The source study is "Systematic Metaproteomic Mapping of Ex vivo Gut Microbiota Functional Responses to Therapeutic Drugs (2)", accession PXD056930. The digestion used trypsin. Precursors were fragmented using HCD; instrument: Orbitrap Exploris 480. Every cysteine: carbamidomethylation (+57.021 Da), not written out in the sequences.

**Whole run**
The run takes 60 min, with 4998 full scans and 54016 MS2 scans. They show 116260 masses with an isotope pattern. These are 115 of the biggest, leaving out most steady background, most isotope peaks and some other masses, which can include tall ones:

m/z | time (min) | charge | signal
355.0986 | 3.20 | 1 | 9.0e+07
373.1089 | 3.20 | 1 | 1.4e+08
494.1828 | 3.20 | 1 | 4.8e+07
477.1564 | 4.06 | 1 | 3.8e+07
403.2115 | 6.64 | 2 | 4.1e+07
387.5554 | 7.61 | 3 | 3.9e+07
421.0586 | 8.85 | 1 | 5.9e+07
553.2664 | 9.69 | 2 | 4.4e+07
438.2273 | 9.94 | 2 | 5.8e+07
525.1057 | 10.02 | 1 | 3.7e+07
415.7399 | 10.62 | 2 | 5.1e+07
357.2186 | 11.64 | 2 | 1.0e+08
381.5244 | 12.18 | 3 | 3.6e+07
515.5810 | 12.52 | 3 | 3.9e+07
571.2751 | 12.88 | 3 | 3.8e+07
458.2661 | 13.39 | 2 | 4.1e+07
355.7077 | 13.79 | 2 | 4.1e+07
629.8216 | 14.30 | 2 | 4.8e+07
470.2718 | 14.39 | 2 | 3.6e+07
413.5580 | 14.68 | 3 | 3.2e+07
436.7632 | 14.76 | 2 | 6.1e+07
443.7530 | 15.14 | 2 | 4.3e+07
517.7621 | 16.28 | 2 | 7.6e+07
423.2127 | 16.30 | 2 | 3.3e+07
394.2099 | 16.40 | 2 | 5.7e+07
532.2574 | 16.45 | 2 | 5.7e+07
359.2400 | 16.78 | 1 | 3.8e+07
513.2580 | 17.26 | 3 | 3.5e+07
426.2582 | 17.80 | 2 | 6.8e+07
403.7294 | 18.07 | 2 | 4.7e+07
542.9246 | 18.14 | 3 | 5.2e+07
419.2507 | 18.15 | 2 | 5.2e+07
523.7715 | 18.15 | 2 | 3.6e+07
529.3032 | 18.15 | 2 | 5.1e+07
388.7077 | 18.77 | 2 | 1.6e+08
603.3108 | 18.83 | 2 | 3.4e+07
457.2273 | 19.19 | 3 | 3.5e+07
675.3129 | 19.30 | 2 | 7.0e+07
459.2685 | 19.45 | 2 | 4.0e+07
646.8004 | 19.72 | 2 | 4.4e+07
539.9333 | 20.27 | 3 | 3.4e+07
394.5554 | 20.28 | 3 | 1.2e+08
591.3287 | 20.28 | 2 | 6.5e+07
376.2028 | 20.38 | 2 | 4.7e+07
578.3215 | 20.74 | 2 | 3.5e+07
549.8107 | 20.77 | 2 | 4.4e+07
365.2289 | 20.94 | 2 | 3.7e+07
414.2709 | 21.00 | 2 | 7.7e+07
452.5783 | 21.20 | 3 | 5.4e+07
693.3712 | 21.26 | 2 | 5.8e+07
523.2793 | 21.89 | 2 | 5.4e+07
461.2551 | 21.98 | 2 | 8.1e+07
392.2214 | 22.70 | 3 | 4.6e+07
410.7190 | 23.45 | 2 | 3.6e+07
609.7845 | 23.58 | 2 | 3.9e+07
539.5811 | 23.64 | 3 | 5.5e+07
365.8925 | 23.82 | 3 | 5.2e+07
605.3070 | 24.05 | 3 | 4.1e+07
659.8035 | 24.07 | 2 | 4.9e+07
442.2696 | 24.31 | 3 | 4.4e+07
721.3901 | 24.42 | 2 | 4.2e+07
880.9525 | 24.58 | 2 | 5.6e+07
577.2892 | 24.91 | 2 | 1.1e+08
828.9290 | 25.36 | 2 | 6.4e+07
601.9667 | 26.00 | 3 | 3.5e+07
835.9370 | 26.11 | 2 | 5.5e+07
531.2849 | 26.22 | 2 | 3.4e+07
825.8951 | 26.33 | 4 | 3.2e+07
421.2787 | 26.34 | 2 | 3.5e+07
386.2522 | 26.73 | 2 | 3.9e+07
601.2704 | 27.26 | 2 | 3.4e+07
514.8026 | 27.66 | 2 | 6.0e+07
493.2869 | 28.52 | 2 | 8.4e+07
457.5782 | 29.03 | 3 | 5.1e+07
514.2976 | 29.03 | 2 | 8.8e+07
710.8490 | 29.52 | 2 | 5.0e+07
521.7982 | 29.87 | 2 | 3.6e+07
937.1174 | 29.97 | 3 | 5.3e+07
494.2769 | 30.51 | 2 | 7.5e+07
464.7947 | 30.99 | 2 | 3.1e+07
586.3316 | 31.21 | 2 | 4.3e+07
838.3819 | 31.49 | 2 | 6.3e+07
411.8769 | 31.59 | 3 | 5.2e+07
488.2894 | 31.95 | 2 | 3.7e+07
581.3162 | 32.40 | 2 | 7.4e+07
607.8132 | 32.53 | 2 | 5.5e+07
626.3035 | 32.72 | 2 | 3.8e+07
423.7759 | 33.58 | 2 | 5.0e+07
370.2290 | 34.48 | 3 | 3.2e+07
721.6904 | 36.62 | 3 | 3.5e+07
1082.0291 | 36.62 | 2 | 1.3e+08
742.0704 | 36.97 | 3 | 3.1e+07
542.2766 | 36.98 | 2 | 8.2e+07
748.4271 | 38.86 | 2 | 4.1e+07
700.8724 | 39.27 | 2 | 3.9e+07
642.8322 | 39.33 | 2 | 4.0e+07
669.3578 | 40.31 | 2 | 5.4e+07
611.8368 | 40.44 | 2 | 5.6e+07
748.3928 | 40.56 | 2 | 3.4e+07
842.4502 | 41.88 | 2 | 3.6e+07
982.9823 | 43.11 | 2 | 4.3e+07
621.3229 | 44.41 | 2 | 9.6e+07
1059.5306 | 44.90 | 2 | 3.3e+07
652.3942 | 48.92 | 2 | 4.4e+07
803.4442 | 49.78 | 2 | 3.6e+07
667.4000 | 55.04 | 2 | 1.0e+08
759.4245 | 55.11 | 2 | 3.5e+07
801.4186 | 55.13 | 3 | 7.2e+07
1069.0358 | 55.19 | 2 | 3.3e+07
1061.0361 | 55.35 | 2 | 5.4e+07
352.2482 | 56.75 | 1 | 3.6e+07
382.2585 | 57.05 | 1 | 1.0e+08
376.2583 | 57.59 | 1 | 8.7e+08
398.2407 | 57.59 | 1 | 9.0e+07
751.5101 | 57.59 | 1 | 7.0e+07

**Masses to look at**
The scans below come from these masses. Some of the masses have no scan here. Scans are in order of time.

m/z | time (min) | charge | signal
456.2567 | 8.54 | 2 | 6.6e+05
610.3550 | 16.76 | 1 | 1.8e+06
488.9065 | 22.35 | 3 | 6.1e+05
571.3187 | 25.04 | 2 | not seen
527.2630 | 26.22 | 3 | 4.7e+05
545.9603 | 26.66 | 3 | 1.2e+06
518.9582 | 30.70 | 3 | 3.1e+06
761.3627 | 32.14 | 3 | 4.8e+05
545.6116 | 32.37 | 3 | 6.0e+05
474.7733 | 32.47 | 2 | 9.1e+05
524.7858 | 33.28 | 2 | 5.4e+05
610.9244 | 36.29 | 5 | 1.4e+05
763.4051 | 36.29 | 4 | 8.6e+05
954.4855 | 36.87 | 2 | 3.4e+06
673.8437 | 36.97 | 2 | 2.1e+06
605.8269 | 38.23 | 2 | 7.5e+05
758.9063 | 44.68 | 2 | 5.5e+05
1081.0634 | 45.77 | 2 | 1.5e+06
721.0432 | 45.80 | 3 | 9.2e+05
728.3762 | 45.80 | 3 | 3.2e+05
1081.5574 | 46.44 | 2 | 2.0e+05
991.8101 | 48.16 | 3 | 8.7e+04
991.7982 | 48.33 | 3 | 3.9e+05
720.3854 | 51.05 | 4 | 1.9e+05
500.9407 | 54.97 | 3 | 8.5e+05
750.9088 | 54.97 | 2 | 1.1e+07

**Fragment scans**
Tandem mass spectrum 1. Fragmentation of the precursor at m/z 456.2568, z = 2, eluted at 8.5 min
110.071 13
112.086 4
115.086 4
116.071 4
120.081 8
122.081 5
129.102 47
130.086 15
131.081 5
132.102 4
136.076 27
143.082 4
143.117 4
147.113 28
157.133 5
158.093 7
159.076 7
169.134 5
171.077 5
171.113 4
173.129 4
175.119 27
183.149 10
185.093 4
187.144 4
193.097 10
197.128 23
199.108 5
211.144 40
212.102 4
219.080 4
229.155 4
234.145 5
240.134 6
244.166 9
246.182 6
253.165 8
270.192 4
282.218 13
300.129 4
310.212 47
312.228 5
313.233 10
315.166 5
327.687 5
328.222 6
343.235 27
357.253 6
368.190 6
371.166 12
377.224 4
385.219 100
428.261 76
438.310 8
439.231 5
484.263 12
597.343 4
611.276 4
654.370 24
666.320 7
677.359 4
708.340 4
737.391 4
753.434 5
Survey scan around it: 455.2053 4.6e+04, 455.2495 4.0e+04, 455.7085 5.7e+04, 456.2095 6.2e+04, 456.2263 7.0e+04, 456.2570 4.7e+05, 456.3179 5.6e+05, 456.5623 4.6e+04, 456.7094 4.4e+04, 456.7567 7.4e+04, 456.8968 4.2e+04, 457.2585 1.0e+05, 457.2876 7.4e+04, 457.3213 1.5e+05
Interpretation: GTVGIAHTR
Probability: 99%
Labelled peaks: 175.119 [y1], 654.370 [y6], 110.071 [imm(H)], 484.263 [y4], 158.093 [y1-NH3], 159.076 [b2], 240.134 [b3-H2O], 131.081 [a2], 753.434 [y7], 315.166 [b4], 327.687 [y6++], 597.343 [y5], 112.086 [imm(R-NH3)], 377.224 [y7++], 737.391 [b8]

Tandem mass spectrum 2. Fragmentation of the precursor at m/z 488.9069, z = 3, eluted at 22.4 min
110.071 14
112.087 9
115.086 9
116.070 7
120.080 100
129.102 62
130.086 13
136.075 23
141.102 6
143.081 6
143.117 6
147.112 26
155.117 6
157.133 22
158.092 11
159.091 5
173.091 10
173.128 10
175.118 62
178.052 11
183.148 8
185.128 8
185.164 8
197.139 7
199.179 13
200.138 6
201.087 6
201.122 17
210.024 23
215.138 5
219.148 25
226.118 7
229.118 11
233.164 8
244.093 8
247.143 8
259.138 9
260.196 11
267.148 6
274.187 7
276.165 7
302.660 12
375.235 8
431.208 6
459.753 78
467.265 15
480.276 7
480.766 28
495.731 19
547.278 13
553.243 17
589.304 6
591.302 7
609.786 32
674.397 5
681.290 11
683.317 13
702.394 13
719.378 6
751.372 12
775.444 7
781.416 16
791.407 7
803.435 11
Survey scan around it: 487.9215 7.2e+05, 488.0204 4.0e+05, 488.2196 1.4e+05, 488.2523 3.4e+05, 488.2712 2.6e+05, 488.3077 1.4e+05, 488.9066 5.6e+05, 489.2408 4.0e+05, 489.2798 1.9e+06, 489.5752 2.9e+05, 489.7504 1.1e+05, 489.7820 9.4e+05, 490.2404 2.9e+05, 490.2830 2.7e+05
Interpretation: VFLDEAADEGSRR
Probability: 99%
Labelled peaks: 120.080 [imm(F)], 175.118 [y1], 609.786 [y11++], 219.148 [a2], 495.731 [y9++], 553.243 [y10++], 683.317 [y12++], 302.660 [y5++], 158.092 [y1-NH3], 112.087 [imm(R-NH3)], 247.143 [b2], 431.208 [y8++]

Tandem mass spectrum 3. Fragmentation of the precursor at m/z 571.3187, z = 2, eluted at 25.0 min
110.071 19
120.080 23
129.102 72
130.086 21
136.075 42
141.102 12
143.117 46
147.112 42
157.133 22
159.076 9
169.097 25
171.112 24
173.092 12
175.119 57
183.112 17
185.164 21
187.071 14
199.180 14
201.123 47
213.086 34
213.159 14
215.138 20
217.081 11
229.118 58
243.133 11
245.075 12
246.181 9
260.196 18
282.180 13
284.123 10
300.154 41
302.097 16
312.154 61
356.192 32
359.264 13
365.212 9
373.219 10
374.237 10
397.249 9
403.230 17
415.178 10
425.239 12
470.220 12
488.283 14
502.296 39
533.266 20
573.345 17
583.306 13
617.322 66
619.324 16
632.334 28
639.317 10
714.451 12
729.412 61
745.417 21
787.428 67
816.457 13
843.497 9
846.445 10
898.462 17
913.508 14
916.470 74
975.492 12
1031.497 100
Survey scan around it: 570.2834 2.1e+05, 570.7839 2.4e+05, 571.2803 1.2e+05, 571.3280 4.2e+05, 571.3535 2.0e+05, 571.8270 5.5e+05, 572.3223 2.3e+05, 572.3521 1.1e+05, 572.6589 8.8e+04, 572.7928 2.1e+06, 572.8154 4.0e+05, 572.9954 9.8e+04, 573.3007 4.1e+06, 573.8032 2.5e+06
Interpretation: IDPALVSAEAR
Probability: 90%
Labelled peaks: 229.118 [b2], 175.119 [y1], 201.123 [a2], 632.334 [y6], 745.417 [y7], 533.266 [y5], 913.508 [y9], 816.457 [y8]

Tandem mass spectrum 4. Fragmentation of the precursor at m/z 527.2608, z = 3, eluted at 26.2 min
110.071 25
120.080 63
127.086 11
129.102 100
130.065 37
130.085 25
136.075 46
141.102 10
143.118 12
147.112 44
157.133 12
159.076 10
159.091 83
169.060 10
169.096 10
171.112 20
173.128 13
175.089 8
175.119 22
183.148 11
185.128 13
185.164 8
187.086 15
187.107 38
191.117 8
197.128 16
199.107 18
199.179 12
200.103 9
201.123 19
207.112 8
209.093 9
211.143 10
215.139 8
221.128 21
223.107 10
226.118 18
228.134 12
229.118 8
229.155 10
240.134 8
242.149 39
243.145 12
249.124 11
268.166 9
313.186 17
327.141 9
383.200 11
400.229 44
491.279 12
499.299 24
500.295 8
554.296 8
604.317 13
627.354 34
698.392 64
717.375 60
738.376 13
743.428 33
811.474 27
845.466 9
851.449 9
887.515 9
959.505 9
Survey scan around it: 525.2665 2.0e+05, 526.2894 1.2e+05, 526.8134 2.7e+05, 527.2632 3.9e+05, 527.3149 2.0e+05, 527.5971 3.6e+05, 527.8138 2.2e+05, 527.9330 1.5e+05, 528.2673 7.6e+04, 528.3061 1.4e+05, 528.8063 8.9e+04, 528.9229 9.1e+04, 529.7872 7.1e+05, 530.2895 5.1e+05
Interpretation: EGWTFNKPESGTVK
Probability: 90%
Labelled peaks: 129.102 [y1-H2O], 159.091 [imm(W)], 120.080 [imm(F)], 717.375 [y7], 147.112 [y1], 130.085 [y1-NH3], 604.317 [y11++], 491.279 [y5], 159.076 [a2], 169.060 [b2-H2O], 229.155 [y2-NH3], 845.466 [y8], 959.505 [y9]

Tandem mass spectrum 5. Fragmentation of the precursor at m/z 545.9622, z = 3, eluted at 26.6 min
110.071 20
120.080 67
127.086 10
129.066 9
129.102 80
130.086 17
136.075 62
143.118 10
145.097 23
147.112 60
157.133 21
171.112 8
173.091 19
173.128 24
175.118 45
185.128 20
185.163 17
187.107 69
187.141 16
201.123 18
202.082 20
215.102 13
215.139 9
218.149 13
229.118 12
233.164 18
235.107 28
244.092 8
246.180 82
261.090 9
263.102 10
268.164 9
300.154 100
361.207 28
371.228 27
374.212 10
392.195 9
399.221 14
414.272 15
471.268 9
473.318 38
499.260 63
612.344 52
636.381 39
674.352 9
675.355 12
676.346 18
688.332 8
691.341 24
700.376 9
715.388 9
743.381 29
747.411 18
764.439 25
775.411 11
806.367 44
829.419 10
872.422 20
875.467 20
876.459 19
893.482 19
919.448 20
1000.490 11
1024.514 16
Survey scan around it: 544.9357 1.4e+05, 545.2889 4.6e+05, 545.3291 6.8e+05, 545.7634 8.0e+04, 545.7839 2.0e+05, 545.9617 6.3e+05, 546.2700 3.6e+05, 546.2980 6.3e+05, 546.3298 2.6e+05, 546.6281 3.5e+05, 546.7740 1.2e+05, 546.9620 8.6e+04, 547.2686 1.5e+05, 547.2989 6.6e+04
Interpretation: RVNEIMEQYGLKR
Probability: 99%
Labelled peaks: 120.080 [b2-NH3++], 499.260 [b4], 136.075 [imm(Y)], 612.344 [b5], 175.118 [y1], 636.381 [y5], 473.318 [y4], 743.381 [b6], 764.439 [y6], 875.467 [y7-H2O], 872.422 [b7], 876.459 [y7-NH3], 893.482 [y7], 747.411 [y6-NH3], 1024.514 [y8], 1000.490 [b8], 374.212 [y6-NH3++], 471.268 [a4], 715.388 [a6]

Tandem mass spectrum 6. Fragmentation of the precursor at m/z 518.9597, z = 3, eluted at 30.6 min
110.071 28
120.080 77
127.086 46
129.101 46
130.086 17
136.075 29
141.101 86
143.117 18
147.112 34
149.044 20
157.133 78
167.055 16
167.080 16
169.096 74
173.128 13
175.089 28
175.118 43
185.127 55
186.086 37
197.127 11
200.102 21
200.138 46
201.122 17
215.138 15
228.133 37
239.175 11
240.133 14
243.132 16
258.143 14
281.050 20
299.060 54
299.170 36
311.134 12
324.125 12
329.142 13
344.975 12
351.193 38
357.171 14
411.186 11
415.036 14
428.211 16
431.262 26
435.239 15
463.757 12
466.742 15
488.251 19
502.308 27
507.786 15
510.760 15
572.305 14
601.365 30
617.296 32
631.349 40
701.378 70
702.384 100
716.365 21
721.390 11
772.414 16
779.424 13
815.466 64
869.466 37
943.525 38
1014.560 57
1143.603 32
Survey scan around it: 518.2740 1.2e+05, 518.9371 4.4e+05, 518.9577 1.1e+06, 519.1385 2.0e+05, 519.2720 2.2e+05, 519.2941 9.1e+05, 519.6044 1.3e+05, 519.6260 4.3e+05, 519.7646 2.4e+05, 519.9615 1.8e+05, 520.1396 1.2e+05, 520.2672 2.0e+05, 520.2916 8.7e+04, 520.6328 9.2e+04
Interpretation: IANLEAQLAEAQKR
Probability: 99%
Labelled peaks: 702.384 [y6], 157.133 [a2], 815.466 [y7], 1014.560 [y9], 185.127 [b2], 175.118 [y1], 631.349 [y5], 943.525 [y8], 299.170 [b3], 1143.603 [y10], 502.308 [y4], 428.211 [ANLE internal], 507.786 [y9++], 572.305 [y10++], 329.142 [EAQ internal], 311.134 [EAQ-H2O internal], 463.757 [y8-NH3++], 721.390 [y13++]

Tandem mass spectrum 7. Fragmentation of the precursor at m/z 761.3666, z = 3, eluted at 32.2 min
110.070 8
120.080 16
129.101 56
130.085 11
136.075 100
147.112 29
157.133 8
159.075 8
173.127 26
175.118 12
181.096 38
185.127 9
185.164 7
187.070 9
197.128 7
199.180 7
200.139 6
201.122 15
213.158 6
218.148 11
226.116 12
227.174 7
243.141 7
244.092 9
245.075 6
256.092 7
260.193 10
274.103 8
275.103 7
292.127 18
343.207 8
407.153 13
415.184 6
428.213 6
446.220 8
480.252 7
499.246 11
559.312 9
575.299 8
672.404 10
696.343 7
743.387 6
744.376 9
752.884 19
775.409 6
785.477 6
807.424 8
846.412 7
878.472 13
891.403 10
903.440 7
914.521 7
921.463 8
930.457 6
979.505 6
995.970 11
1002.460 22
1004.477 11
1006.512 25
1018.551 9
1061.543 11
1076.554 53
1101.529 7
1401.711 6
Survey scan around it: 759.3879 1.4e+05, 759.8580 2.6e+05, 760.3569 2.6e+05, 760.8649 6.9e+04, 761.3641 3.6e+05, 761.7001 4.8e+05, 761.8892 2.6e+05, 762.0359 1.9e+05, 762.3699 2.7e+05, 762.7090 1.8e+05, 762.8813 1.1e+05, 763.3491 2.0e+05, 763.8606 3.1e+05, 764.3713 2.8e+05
Interpretation: YQDALDEENKPGFTVGEEIK
Probability: 90%
Labelled peaks: 136.075 [imm(Y)], 129.101 [y1-H2O], 1076.554 [y10], 147.112 [y1], 292.127 [b2], 120.080 [imm(F)], 407.153 [b3], 130.085 [y1-NH3], 995.970 [y18++], 260.193 [y2], 575.299 [y5], 846.412 [y15++], 275.103 [b2-NH3], 428.213 [QDAL internal], 979.505 [y9], 775.409 [y7]

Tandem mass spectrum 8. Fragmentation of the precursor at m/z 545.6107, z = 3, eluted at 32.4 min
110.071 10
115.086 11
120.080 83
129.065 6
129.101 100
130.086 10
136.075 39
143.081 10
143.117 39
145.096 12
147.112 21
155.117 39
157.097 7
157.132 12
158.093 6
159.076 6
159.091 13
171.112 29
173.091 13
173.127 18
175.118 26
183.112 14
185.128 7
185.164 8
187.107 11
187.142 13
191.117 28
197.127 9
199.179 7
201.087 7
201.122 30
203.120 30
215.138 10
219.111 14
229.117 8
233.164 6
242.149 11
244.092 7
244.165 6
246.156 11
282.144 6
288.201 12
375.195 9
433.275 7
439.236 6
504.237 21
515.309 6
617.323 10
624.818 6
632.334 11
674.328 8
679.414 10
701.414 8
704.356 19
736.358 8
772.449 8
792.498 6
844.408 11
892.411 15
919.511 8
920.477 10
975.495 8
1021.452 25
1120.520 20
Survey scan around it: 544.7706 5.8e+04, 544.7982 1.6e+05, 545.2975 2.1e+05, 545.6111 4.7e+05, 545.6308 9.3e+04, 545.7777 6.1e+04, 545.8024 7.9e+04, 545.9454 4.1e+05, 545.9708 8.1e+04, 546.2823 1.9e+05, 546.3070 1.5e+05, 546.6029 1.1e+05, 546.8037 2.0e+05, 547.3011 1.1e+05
Interpretation: VMGVKVEGMSLEEAR
Probability: 99%
Labelled peaks: 203.120 [a2], 175.118 [y1], 1021.452 [y9], 504.237 [y4], 1120.520 [y10], 704.356 [y6], 892.411 [y8], 246.156 [y2], 617.323 [y5], 375.195 [y3], 624.818 [y11++], 158.093 [y1-NH3], 515.309 [b5]

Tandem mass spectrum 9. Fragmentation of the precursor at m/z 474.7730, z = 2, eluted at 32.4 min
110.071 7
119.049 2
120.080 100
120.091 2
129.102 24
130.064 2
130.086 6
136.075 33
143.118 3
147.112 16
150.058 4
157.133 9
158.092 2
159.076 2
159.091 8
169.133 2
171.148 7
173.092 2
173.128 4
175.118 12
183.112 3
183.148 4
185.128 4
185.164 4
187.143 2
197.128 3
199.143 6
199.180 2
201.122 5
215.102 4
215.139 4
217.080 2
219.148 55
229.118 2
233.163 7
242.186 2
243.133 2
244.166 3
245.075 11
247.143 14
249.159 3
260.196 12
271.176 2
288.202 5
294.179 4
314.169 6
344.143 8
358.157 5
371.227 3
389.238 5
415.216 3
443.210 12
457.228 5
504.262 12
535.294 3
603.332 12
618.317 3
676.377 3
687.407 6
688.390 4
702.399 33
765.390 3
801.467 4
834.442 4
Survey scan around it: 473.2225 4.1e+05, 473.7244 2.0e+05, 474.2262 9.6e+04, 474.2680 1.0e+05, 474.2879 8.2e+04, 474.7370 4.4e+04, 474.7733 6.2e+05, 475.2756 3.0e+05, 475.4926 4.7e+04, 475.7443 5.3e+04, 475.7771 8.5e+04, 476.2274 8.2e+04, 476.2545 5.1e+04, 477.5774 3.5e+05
Interpretation: FVVVDELK
Probability: 99%
Labelled peaks: 120.080 [imm(F)], 219.148 [a2], 702.399 [y6], 129.102 [y1-H2O], 147.112 [y1], 247.143 [b2], 260.196 [y2], 504.262 [y4], 443.210 [VVDE internal], 603.332 [y5], 245.075 [DE internal], 344.143 [VDE internal], 171.148 [VV-CO internal], 130.086 [y1-NH3], 199.143 [VV internal], 314.169 [VVD internal], 358.157 [DEL internal], 389.238 [y3], 457.228 [VDEL internal], 215.139 [EL-CO internal], 801.467 [y7], 215.102 [VD internal], 371.227 [y3-H2O], 243.133 [EL internal], 217.080 [DE-CO internal], 242.186 [y2-H2O]

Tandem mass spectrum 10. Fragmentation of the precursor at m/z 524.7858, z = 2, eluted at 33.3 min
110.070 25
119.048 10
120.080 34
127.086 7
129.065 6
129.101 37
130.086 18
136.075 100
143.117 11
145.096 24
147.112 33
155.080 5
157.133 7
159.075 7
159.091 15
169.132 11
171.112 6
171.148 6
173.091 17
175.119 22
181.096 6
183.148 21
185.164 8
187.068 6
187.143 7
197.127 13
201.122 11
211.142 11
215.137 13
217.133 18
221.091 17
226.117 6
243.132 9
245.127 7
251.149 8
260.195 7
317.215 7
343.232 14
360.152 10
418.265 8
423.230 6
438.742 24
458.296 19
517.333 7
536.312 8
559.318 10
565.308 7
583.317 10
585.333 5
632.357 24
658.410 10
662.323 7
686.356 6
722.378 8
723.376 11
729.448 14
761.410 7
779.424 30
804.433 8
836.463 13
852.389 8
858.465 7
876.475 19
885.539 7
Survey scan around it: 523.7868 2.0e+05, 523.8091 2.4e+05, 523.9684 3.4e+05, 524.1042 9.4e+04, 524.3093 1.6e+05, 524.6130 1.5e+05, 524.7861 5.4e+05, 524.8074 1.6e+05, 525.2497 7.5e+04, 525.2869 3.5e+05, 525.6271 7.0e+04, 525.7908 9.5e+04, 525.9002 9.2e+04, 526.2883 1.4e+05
Interpretation: ATPFDVTGLK
Probability: 99%
Labelled peaks: 129.101 [y1-H2O], 120.080 [imm(F)], 147.112 [y1], 779.424 [y7], 145.096 [a2], 438.742 [y8++], 632.357 [y6], 876.475 [y8], 130.086 [y1-NH3], 173.091 [b2], 360.152 [PFD internal], 418.265 [y4], 858.465 [y8-H2O], 517.333 [y5], 317.215 [y3], 260.195 [y2], 761.410 [y7-H2O], 155.080 [b2-H2O]

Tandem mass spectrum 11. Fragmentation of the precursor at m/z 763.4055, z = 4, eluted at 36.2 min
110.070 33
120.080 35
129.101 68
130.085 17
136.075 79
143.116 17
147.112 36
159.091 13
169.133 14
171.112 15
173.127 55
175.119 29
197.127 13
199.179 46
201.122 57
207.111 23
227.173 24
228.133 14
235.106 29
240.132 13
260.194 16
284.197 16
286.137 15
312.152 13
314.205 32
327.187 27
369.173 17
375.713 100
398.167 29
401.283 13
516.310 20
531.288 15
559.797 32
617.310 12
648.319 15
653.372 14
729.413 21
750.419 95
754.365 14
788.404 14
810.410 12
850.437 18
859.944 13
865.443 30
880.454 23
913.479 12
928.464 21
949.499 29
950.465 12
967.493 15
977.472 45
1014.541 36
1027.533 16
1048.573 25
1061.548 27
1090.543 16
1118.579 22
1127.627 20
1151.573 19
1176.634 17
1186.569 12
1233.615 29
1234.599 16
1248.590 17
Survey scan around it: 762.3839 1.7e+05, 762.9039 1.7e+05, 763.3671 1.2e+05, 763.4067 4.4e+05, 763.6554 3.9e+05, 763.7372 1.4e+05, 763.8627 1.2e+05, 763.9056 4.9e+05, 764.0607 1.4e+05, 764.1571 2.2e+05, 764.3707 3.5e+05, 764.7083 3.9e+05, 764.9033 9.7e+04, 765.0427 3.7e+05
Interpretation: TVLVHDGQVVQKGEEVVDGPVDPHDILR
Probability: 99%
Labelled peaks: 375.713 [y6++], 750.419 [y6], 201.122 [b2], 173.127 [a2], 199.179 [IL-CO internal], 110.070 [imm(H)], 559.797 [y10++], 314.205 [b3], 865.443 [y7], 175.119 [y1], 1233.615 [y11], 949.499 [b9], 327.187 [y5++], 1061.548 [y9], 1048.573 [b10], 227.173 [IL internal], 1118.579 [y10], 516.310 [y4], 850.437 [b8], 369.173 [VDGP internal], 1176.634 [b11], 531.288 [y9++], 653.372 [y5], 169.133 [PV-CO internal], 228.133 [QV internal], 401.283 [y3], 312.152 [PVD internal], 197.127 [PV internal], 859.944 [b16++], 810.410 [b15++], 617.310 [y11++]

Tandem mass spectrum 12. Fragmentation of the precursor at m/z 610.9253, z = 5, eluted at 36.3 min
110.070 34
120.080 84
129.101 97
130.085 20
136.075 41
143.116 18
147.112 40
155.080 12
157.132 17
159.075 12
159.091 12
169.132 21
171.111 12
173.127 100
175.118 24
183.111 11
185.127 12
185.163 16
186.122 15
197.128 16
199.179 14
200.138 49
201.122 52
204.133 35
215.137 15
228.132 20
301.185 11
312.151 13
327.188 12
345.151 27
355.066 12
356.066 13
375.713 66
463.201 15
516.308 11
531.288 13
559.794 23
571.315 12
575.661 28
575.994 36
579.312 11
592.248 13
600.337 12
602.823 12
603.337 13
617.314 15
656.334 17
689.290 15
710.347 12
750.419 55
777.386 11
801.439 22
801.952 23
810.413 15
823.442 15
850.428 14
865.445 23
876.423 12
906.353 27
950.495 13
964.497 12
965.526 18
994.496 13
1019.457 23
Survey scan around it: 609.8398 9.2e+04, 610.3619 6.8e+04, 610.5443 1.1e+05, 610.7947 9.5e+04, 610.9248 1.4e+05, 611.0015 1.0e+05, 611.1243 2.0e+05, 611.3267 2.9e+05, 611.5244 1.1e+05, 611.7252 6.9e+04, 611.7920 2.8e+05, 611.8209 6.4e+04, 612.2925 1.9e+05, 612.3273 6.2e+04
Same neutral mass as scan 11, at another charge and at about the same time. The peaks in common include scan 11's y4, y5++, y6, y6++, y7, y9++, y10++ and y11++.
Interpretation: TVLVHDGQVVQKGEEVVDGPVDPHDILR
Probability: 90%
Labelled peaks: 173.127 [a2], 375.713 [y6++], 750.419 [y6], 201.122 [b2], 110.070 [imm(H)], 175.118 [y1], 865.445 [y7], 559.794 [y10++], 617.314 [y11++], 810.413 [b15++], 850.428 [b8], 312.151 [PVD internal], 531.288 [y9++], 964.497 [y8], 327.188 [y5++], 183.111 [b2-H2O], 516.308 [y4]

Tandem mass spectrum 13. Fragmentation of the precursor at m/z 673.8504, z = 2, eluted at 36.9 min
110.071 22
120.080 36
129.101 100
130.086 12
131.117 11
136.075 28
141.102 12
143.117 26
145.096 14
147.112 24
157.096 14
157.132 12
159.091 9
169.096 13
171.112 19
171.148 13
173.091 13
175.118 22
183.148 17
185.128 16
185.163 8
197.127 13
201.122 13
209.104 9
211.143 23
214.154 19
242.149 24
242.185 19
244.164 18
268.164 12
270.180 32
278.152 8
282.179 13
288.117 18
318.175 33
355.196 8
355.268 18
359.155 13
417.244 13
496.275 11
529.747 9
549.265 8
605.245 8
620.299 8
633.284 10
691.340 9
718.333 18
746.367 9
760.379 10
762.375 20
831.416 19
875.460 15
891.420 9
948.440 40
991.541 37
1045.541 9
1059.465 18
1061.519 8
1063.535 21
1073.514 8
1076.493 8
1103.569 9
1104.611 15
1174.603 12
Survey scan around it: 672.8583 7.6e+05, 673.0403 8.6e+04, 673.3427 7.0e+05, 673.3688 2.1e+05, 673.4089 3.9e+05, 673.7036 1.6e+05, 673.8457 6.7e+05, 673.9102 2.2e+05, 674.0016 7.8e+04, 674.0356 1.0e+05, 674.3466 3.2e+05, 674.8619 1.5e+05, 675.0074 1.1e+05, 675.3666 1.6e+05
Interpretation: GVIQGMDDLVGGGK at M+1
Probability: 90%
Labelled peaks: 129.101 [a2], 948.440 [y10], 318.175 [y4], 270.180 [b3], 147.112 [y1], 242.185 [a3], 1059.465 [y11-NH3], 157.096 [b2], 417.244 [y5], 130.086 [y1-NH3], 760.379 [y8], 529.747 [y11-H2O++], 891.420 [y9], 1076.493 [y11]

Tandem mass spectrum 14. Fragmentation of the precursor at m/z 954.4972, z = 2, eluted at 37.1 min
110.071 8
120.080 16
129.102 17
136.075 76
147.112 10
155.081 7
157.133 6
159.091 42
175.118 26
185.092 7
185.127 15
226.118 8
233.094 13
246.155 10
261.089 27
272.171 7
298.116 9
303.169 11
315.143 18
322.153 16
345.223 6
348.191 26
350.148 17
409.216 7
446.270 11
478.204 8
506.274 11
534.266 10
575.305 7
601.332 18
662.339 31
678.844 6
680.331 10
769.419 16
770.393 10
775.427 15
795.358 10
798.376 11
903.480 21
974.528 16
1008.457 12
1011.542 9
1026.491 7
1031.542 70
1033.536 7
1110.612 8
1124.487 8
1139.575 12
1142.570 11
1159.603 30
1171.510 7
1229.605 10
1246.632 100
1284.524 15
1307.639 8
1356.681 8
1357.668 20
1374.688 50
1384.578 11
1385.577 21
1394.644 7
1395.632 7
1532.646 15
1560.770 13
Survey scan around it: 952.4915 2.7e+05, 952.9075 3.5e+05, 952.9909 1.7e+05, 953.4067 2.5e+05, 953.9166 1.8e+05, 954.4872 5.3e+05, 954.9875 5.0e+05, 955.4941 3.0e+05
Interpretation: FEDGVLHVELPAPQQTK
Probability: 90%
Labelled peaks: 601.332 [y5], 129.102 [y1-H2O], 120.080 [imm(F)], 769.419 [y7], 1139.575 [b10], 798.376 [b7], 506.274 [y9++], 147.112 [y1], 1011.542 [y9], 1307.639 [b12], 1110.612 [y10], 110.071 [imm(H)], 1026.491 [b9]
Probable second peptide in the scan: LAYWQSQGAQLSETVAR (2+), giving 175.118 [y1], 185.127 [b2], 246.155 [y2], 345.223 [y3], 348.191 [b3], 446.270 [y4], 534.266 [b4], 775.427 [y7], 974.528 [y9], 1031.542 [y10], 1159.603 [y11], 1246.632 [y12], 1374.688 [y13], 1560.770 [y14]

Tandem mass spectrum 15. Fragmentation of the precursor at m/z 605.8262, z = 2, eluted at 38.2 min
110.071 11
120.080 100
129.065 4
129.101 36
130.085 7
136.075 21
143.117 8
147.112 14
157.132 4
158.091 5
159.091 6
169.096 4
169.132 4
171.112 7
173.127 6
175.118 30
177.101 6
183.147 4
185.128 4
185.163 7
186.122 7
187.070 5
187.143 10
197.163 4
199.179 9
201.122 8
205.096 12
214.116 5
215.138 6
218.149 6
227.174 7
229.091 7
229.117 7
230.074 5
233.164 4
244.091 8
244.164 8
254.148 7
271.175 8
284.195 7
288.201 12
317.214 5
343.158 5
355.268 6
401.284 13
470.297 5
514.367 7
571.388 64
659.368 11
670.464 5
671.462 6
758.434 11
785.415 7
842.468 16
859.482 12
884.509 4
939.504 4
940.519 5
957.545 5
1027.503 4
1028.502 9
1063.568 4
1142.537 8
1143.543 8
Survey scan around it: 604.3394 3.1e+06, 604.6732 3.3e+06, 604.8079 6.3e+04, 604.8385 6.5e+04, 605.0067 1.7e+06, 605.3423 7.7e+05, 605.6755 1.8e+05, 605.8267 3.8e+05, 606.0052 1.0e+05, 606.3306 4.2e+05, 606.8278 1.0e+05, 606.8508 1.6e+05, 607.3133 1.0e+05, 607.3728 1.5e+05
Interpretation: FGFTVENVVAK
Probability: 99%
Labelled peaks: 120.080 [imm(F)], 129.101 [y1-H2O], 147.112 [y1], 859.482 [y8], 205.096 [b2], 758.434 [y7], 659.368 [y6], 201.122 [y2-NH3], 130.085 [y1-NH3], 177.101 [a2], 218.149 [y2], 343.158 [VEN internal], 317.214 [y3], 1063.568 [y10]

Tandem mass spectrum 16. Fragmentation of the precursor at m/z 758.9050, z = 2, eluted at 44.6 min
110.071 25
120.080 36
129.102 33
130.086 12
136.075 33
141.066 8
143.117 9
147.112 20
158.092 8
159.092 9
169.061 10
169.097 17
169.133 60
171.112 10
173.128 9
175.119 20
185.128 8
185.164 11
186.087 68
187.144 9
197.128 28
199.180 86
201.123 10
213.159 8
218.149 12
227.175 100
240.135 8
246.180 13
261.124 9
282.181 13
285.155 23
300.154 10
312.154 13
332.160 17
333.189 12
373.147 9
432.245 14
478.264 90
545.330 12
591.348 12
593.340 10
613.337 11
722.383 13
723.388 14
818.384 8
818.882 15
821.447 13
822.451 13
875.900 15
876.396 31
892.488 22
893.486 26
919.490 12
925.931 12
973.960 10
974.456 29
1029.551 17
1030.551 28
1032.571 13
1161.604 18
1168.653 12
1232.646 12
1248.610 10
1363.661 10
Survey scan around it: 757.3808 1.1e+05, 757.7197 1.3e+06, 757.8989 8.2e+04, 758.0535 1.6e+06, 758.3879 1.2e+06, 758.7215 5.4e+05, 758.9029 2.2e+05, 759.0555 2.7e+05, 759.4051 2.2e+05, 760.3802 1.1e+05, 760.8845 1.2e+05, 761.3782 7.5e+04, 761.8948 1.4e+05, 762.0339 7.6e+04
Interpretation: ANVAEIM[Oxidation]NIIGEVK
Probability: 99%
Labelled peaks: 186.087 [b2], 129.102 [y1-H2O], 285.155 [b3], 147.112 [y1], 1161.604 [y10], 723.388 [y13++], 432.245 [y4], 1032.571 [y9], 246.180 [y2], 545.330 [y5], 130.086 [y1-NH3], 1232.646 [y11], 1168.653 [y11-CH4SO], 919.490 [y8], 169.061 [b2-NH3], 158.092 [a2]
Probable second peptide in the scan: ILVPVDGSENSMHAVEFIASR (3+), giving 175.119 [y1], 227.175 [b2], 333.189 [y3], 593.340 [y5], 722.383 [y6], 821.447 [y7], 892.488 [y8], 1029.551 [y9]

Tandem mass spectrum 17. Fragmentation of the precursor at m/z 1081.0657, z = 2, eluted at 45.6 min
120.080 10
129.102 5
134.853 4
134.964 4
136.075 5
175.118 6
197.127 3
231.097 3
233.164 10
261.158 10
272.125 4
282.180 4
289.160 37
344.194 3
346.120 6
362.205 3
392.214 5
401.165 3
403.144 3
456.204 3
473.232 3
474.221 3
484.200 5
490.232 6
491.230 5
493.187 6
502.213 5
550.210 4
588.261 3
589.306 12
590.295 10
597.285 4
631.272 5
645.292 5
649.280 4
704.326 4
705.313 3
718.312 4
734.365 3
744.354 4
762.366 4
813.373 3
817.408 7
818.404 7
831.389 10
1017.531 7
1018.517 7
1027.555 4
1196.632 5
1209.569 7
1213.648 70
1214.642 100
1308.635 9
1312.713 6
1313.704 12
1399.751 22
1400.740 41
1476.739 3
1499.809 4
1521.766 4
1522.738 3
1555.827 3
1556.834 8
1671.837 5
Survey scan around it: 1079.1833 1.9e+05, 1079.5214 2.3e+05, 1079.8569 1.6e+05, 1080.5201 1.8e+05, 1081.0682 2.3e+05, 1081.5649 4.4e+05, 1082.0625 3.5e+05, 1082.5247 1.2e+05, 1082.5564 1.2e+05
Interpretation: IFTEDGVSVPVTVLDVSNNR
Probability: 99%
Labelled peaks: 1214.642 [y11 iso1], 1213.648 [y11], 289.160 [y2], 1399.751 [y13], 589.306 [y5], 233.164 [a2], 261.158 [b2], 120.080 [imm(F)], 831.389 [b8-H2O], 1017.531 [y9], 817.408 [y7], 1312.713 [y12], 493.187 [FTED internal], 175.118 [y1], 346.120 [TED internal], 490.232 [y4], 1196.632 [y11-NH3], 645.292 [b6-H2O], 744.354 [b7-H2O], 704.326 [y6], 272.125 [DGV internal], 762.366 [b7], 231.097 [TE internal], 362.205 [b3], 734.365 [a7], 403.144 [TEDG internal], 1555.827 [y15], 344.194 [b3-H2O], 197.127 [VP internal], 588.261 [b5-H2O], 401.165 [EDGV internal], 473.232 [b4-H2O]

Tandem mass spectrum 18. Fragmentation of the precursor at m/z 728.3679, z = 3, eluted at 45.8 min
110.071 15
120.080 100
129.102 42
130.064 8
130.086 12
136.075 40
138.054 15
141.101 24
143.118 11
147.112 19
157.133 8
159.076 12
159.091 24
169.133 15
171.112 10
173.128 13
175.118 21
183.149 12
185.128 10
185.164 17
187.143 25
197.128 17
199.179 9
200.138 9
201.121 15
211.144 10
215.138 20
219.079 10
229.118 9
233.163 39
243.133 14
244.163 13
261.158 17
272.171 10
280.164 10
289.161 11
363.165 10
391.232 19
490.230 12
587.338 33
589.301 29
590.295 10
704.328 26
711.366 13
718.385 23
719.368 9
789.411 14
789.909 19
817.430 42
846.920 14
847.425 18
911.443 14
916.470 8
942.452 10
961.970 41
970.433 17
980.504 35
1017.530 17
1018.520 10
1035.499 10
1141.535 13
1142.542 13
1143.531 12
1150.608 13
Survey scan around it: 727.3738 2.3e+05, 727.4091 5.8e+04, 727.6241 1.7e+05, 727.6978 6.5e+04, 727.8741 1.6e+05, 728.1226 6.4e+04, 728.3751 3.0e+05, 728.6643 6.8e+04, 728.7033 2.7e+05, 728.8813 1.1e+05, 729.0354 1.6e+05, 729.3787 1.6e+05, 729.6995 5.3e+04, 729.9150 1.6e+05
Interpretation: not identified

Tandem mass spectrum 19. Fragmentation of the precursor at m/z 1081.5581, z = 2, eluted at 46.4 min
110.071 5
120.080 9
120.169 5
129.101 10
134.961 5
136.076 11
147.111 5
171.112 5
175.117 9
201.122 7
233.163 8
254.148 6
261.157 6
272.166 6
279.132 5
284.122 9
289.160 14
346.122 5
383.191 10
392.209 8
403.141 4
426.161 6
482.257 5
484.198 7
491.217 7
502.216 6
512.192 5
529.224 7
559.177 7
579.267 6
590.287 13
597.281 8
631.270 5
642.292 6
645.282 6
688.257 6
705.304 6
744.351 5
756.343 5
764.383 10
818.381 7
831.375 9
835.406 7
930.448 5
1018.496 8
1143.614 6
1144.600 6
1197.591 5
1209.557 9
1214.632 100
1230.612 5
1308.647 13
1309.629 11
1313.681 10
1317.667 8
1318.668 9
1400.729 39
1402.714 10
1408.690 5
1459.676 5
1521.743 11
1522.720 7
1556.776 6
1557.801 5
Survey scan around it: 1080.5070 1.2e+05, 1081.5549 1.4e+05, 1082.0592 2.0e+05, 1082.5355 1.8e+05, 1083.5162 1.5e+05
Against scan 17, the neutral mass is about 0.98 Da heavier. Shared peaks include that scan's b2, y1 and y2. Moved by the same mass: scan 17's y4 to 491.217, y5 to 590.287, y6 to 705.304, y7 to 818.381, y9 to 1018.496.
Interpretation: IFTEDGVSVPVTVLDVSN[Deamidated]NR
Probability: 98%
Labelled peaks: 1214.632 [y11], 1400.729 [y13], 289.160 [y2], 590.287 [y5], 1313.681 [y12], 175.117 [y1], 120.080 [imm(F)], 831.375 [b8-H2O], 1018.496 [y9], 233.163 [a2], 491.217 [y4], 201.122 [VT internal], 818.381 [y7], 705.304 [y6], 1144.600 [b11], 261.157 [b2], 645.282 [b6-H2O], 346.122 [TED internal], 1197.591 [y11-NH3], 744.351 [b7-H2O], 930.448 [b9-H2O], 403.141 [TEDG internal]

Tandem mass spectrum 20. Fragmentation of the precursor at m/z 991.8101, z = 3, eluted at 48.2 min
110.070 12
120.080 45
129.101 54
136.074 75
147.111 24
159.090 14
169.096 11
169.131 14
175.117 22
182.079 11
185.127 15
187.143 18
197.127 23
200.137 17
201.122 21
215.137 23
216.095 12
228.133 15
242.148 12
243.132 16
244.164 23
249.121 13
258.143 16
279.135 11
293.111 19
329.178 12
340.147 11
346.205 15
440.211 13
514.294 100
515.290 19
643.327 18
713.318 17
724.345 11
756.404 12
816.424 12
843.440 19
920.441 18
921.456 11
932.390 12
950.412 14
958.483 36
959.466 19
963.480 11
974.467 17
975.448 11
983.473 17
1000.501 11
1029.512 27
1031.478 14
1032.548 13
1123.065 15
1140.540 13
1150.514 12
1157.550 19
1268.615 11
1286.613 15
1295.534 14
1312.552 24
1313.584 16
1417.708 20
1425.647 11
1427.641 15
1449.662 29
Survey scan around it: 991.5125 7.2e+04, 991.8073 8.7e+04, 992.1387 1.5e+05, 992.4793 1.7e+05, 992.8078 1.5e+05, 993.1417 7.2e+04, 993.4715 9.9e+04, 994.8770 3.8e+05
Interpretation: EFSEKAEEFTNIVYEQADSLEPAAQK
Probability: 90%
Labelled peaks: 514.294 [y5], 136.074 [imm(Y)], 129.101 [y1-H2O], 120.080 [imm(F)], 958.483 [y9], 1449.662 [y13], 1029.512 [y10], 147.111 [y1], 1312.552 [b11], 215.137 [LE-CO internal], 201.122 [SL internal], 1157.550 [y11], 843.440 [y8], 293.111 [YE internal], 643.327 [y6], 200.137 [KA internal], 713.318 [b12++], 258.143 [y2-NH3], 243.132 [LE internal], 228.133 [NI internal], 1286.613 [y12], 346.205 [y3], 1295.534 [b11-NH3], 950.412 [b8], 249.121 [a2], 1140.540 [y11-NH3], 216.095 [TN internal], 932.390 [b8-H2O], 756.404 [y7], 329.178 [y3-NH3], 169.096 [PA internal], 1425.647 [b12], 1268.615 [y12-H2O]

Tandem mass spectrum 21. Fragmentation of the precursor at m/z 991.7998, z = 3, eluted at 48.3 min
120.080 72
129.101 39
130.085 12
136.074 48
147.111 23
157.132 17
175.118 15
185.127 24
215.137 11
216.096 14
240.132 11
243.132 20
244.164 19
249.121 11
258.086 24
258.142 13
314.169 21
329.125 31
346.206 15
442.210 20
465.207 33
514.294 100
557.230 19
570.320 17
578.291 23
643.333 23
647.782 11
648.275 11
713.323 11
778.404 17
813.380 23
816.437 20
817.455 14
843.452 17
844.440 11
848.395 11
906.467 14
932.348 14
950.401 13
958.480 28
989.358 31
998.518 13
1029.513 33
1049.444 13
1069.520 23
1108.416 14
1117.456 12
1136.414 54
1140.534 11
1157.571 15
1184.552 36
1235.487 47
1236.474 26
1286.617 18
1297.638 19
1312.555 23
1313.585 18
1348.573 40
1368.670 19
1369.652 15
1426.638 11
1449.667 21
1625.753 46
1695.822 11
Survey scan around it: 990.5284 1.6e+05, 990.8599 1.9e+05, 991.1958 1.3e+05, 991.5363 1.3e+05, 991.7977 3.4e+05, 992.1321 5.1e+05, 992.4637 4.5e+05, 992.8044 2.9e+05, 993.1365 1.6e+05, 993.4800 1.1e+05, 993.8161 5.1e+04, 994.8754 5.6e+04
The same precursor as scan 20 and at about the same time. Shared peaks include scan 20's y5, y6, y8, y9, y10, y11, y12 and y13.
Interpretation: EFSEKAEEFTNIVYEQADSLEPAAQK
Probability: 99%
Labelled peaks: 514.294 [y5], 120.080 [imm(F)], 136.074 [imm(Y)], 129.101 [y1-H2O], 1029.513 [y10], 958.480 [y9], 1312.555 [b11], 643.333 [y6], 147.111 [y1], 1449.667 [y13], 1286.617 [y12], 843.452 [y8], 346.206 [y3], 1157.571 [y11], 258.142 [y2-NH3], 950.401 [b8], 130.085 [y1-NH3], 648.275 [b11-NH3++], 647.782 [b11-H2O++], 713.323 [b12++], 240.132 [PAA internal], 1140.534 [y11-NH3], 249.121 [a2]

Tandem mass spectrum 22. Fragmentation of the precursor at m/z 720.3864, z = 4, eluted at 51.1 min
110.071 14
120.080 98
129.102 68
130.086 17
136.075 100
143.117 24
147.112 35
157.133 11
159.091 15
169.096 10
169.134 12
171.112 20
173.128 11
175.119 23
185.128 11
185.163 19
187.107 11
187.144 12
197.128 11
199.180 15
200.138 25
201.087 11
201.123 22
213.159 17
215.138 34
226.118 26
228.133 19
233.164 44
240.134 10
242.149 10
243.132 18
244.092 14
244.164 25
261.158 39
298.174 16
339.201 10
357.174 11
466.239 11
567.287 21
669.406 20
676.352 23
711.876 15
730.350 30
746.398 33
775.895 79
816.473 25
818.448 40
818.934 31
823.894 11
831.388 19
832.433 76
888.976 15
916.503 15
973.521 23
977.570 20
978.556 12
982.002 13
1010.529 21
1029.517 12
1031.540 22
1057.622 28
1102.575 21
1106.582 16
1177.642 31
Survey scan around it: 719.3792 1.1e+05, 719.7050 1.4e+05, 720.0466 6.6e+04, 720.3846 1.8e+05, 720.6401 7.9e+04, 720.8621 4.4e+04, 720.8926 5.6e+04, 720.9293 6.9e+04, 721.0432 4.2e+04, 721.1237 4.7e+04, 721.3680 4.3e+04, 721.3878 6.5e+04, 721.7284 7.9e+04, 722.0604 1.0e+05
Interpretation: NIEEVRRPELDAQLIADGITQQLEK
Probability: 99%
Labelled peaks: 775.895 [b13++], 832.433 [b14++], 129.102 [y1-H2O], 147.112 [y1], 746.398 [y6], 200.138 [a2], 676.352 [b11++], 1031.540 [y9], 1102.575 [y10], 1010.529 [b18++], 228.133 [b2], 130.086 [y1-NH3], 711.876 [b12++], 888.976 [b15++], 916.503 [y8], 244.092 [ADG internal], 982.002 [b17++], 357.174 [b3]

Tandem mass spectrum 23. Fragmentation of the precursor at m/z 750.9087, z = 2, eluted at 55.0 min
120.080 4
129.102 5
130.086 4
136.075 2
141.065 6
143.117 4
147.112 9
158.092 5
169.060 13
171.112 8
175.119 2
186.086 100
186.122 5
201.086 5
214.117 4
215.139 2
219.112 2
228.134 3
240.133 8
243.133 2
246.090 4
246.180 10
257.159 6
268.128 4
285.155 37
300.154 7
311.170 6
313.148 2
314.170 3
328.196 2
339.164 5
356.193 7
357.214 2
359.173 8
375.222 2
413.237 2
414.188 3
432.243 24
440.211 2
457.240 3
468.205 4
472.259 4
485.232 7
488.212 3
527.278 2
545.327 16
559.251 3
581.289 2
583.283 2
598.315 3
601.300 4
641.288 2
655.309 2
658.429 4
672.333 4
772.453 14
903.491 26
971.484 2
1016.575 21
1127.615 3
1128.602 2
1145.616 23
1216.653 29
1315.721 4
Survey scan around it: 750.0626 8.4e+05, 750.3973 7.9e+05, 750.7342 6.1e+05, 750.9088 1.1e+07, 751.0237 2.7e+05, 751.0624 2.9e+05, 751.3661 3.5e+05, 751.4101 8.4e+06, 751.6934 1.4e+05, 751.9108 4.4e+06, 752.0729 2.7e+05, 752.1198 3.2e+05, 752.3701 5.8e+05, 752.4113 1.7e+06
Relative to scan 16, this peptide measures about 15.99 Da lighter. Shared peaks include scan 16's b2, b3, y1, y2, y4 and y5. Shifted by that mass: scan 16's y8 to 903.491, y9 to 1016.575, y10 to 1145.616, y11 to 1216.653.
Interpretation: ANVAEIMNIIGEVK
Probability: 99%
Labelled peaks: 186.086 [b2], 285.155 [b3], 1216.653 [y11], 903.491 [y8], 432.243 [y4], 1145.616 [y10], 1016.575 [y9], 545.327 [y5], 772.453 [y7], 169.060 [b2-NH3], 246.180 [y2], 147.112 [y1], 171.112 [VA internal], 359.173 [IMN internal], 300.154 [VAE internal], 356.193 [b4], 485.232 [b5], 257.159 [a3], 129.102 [y1-H2O], 158.092 [a2], 201.086 [AE internal], 186.122 [NV-CO internal], 339.164 [b4-NH3], 246.090 [MN internal], 1315.721 [y12], 214.117 [NV internal], 468.205 [b5-NH3], 268.128 [b3-NH3], 143.117 [VA-CO internal], 472.259 [IMNI internal], 130.086 [y1-NH3], 1127.615 [y10-H2O], 314.170 [AEI internal], 488.212 [EIMN internal], 598.315 [b6], 228.134 [NI internal], 457.240 [a5], 581.289 [b6-NH3], 215.139 [EI-CO internal], 375.222 [y3], 413.237 [VAEI internal], 357.214 [y3-H2O], 243.133 [EI internal], 328.196 [a4]

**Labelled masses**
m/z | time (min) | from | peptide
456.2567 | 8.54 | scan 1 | GTVGIAHTR
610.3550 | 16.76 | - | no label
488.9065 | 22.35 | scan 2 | VFLDEAADEGSRR
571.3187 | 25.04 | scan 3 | IDPALVSAEAR
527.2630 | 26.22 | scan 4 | EGWTFNKPESGTVK
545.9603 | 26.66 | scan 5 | RVNEIMEQYGLKR
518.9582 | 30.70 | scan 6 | IANLEAQLAEAQKR
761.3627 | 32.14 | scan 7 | YQDALDEENKPGFTVGEEIK
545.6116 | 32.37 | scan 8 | VMGVKVEGMSLEEAR
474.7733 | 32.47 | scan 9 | FVVVDELK
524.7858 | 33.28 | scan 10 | ATPFDVTGLK
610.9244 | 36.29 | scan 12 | TVLVHDGQVVQKGEEVVDGPVDPHDILR
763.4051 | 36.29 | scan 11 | TVLVHDGQVVQKGEEVVDGPVDPHDILR
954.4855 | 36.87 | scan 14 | FEDGVLHVELPAPQQTK
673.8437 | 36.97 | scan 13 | GVIQGMDDLVGGGK at M+1
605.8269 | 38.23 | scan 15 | FGFTVENVVAK
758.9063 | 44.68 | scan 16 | ANVAEIM[Oxidation]NIIGEVK
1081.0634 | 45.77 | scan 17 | IFTEDGVSVPVTVLDVSNNR
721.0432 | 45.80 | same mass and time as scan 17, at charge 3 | IFTEDGVSVPVTVLDVSNNR
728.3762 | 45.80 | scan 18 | no label
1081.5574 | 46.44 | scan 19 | IFTEDGVSVPVTVLDVSN[Deamidated]NR
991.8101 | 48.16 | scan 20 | EFSEKAEEFTNIVYEQADSLEPAAQK
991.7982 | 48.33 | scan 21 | EFSEKAEEFTNIVYEQADSLEPAAQK
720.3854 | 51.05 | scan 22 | NIEEVRRPELDAQLIADGITQQLEK
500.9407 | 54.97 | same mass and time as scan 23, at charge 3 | ANVAEIMNIIGEVK
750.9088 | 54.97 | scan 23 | ANVAEIMNIIGEVK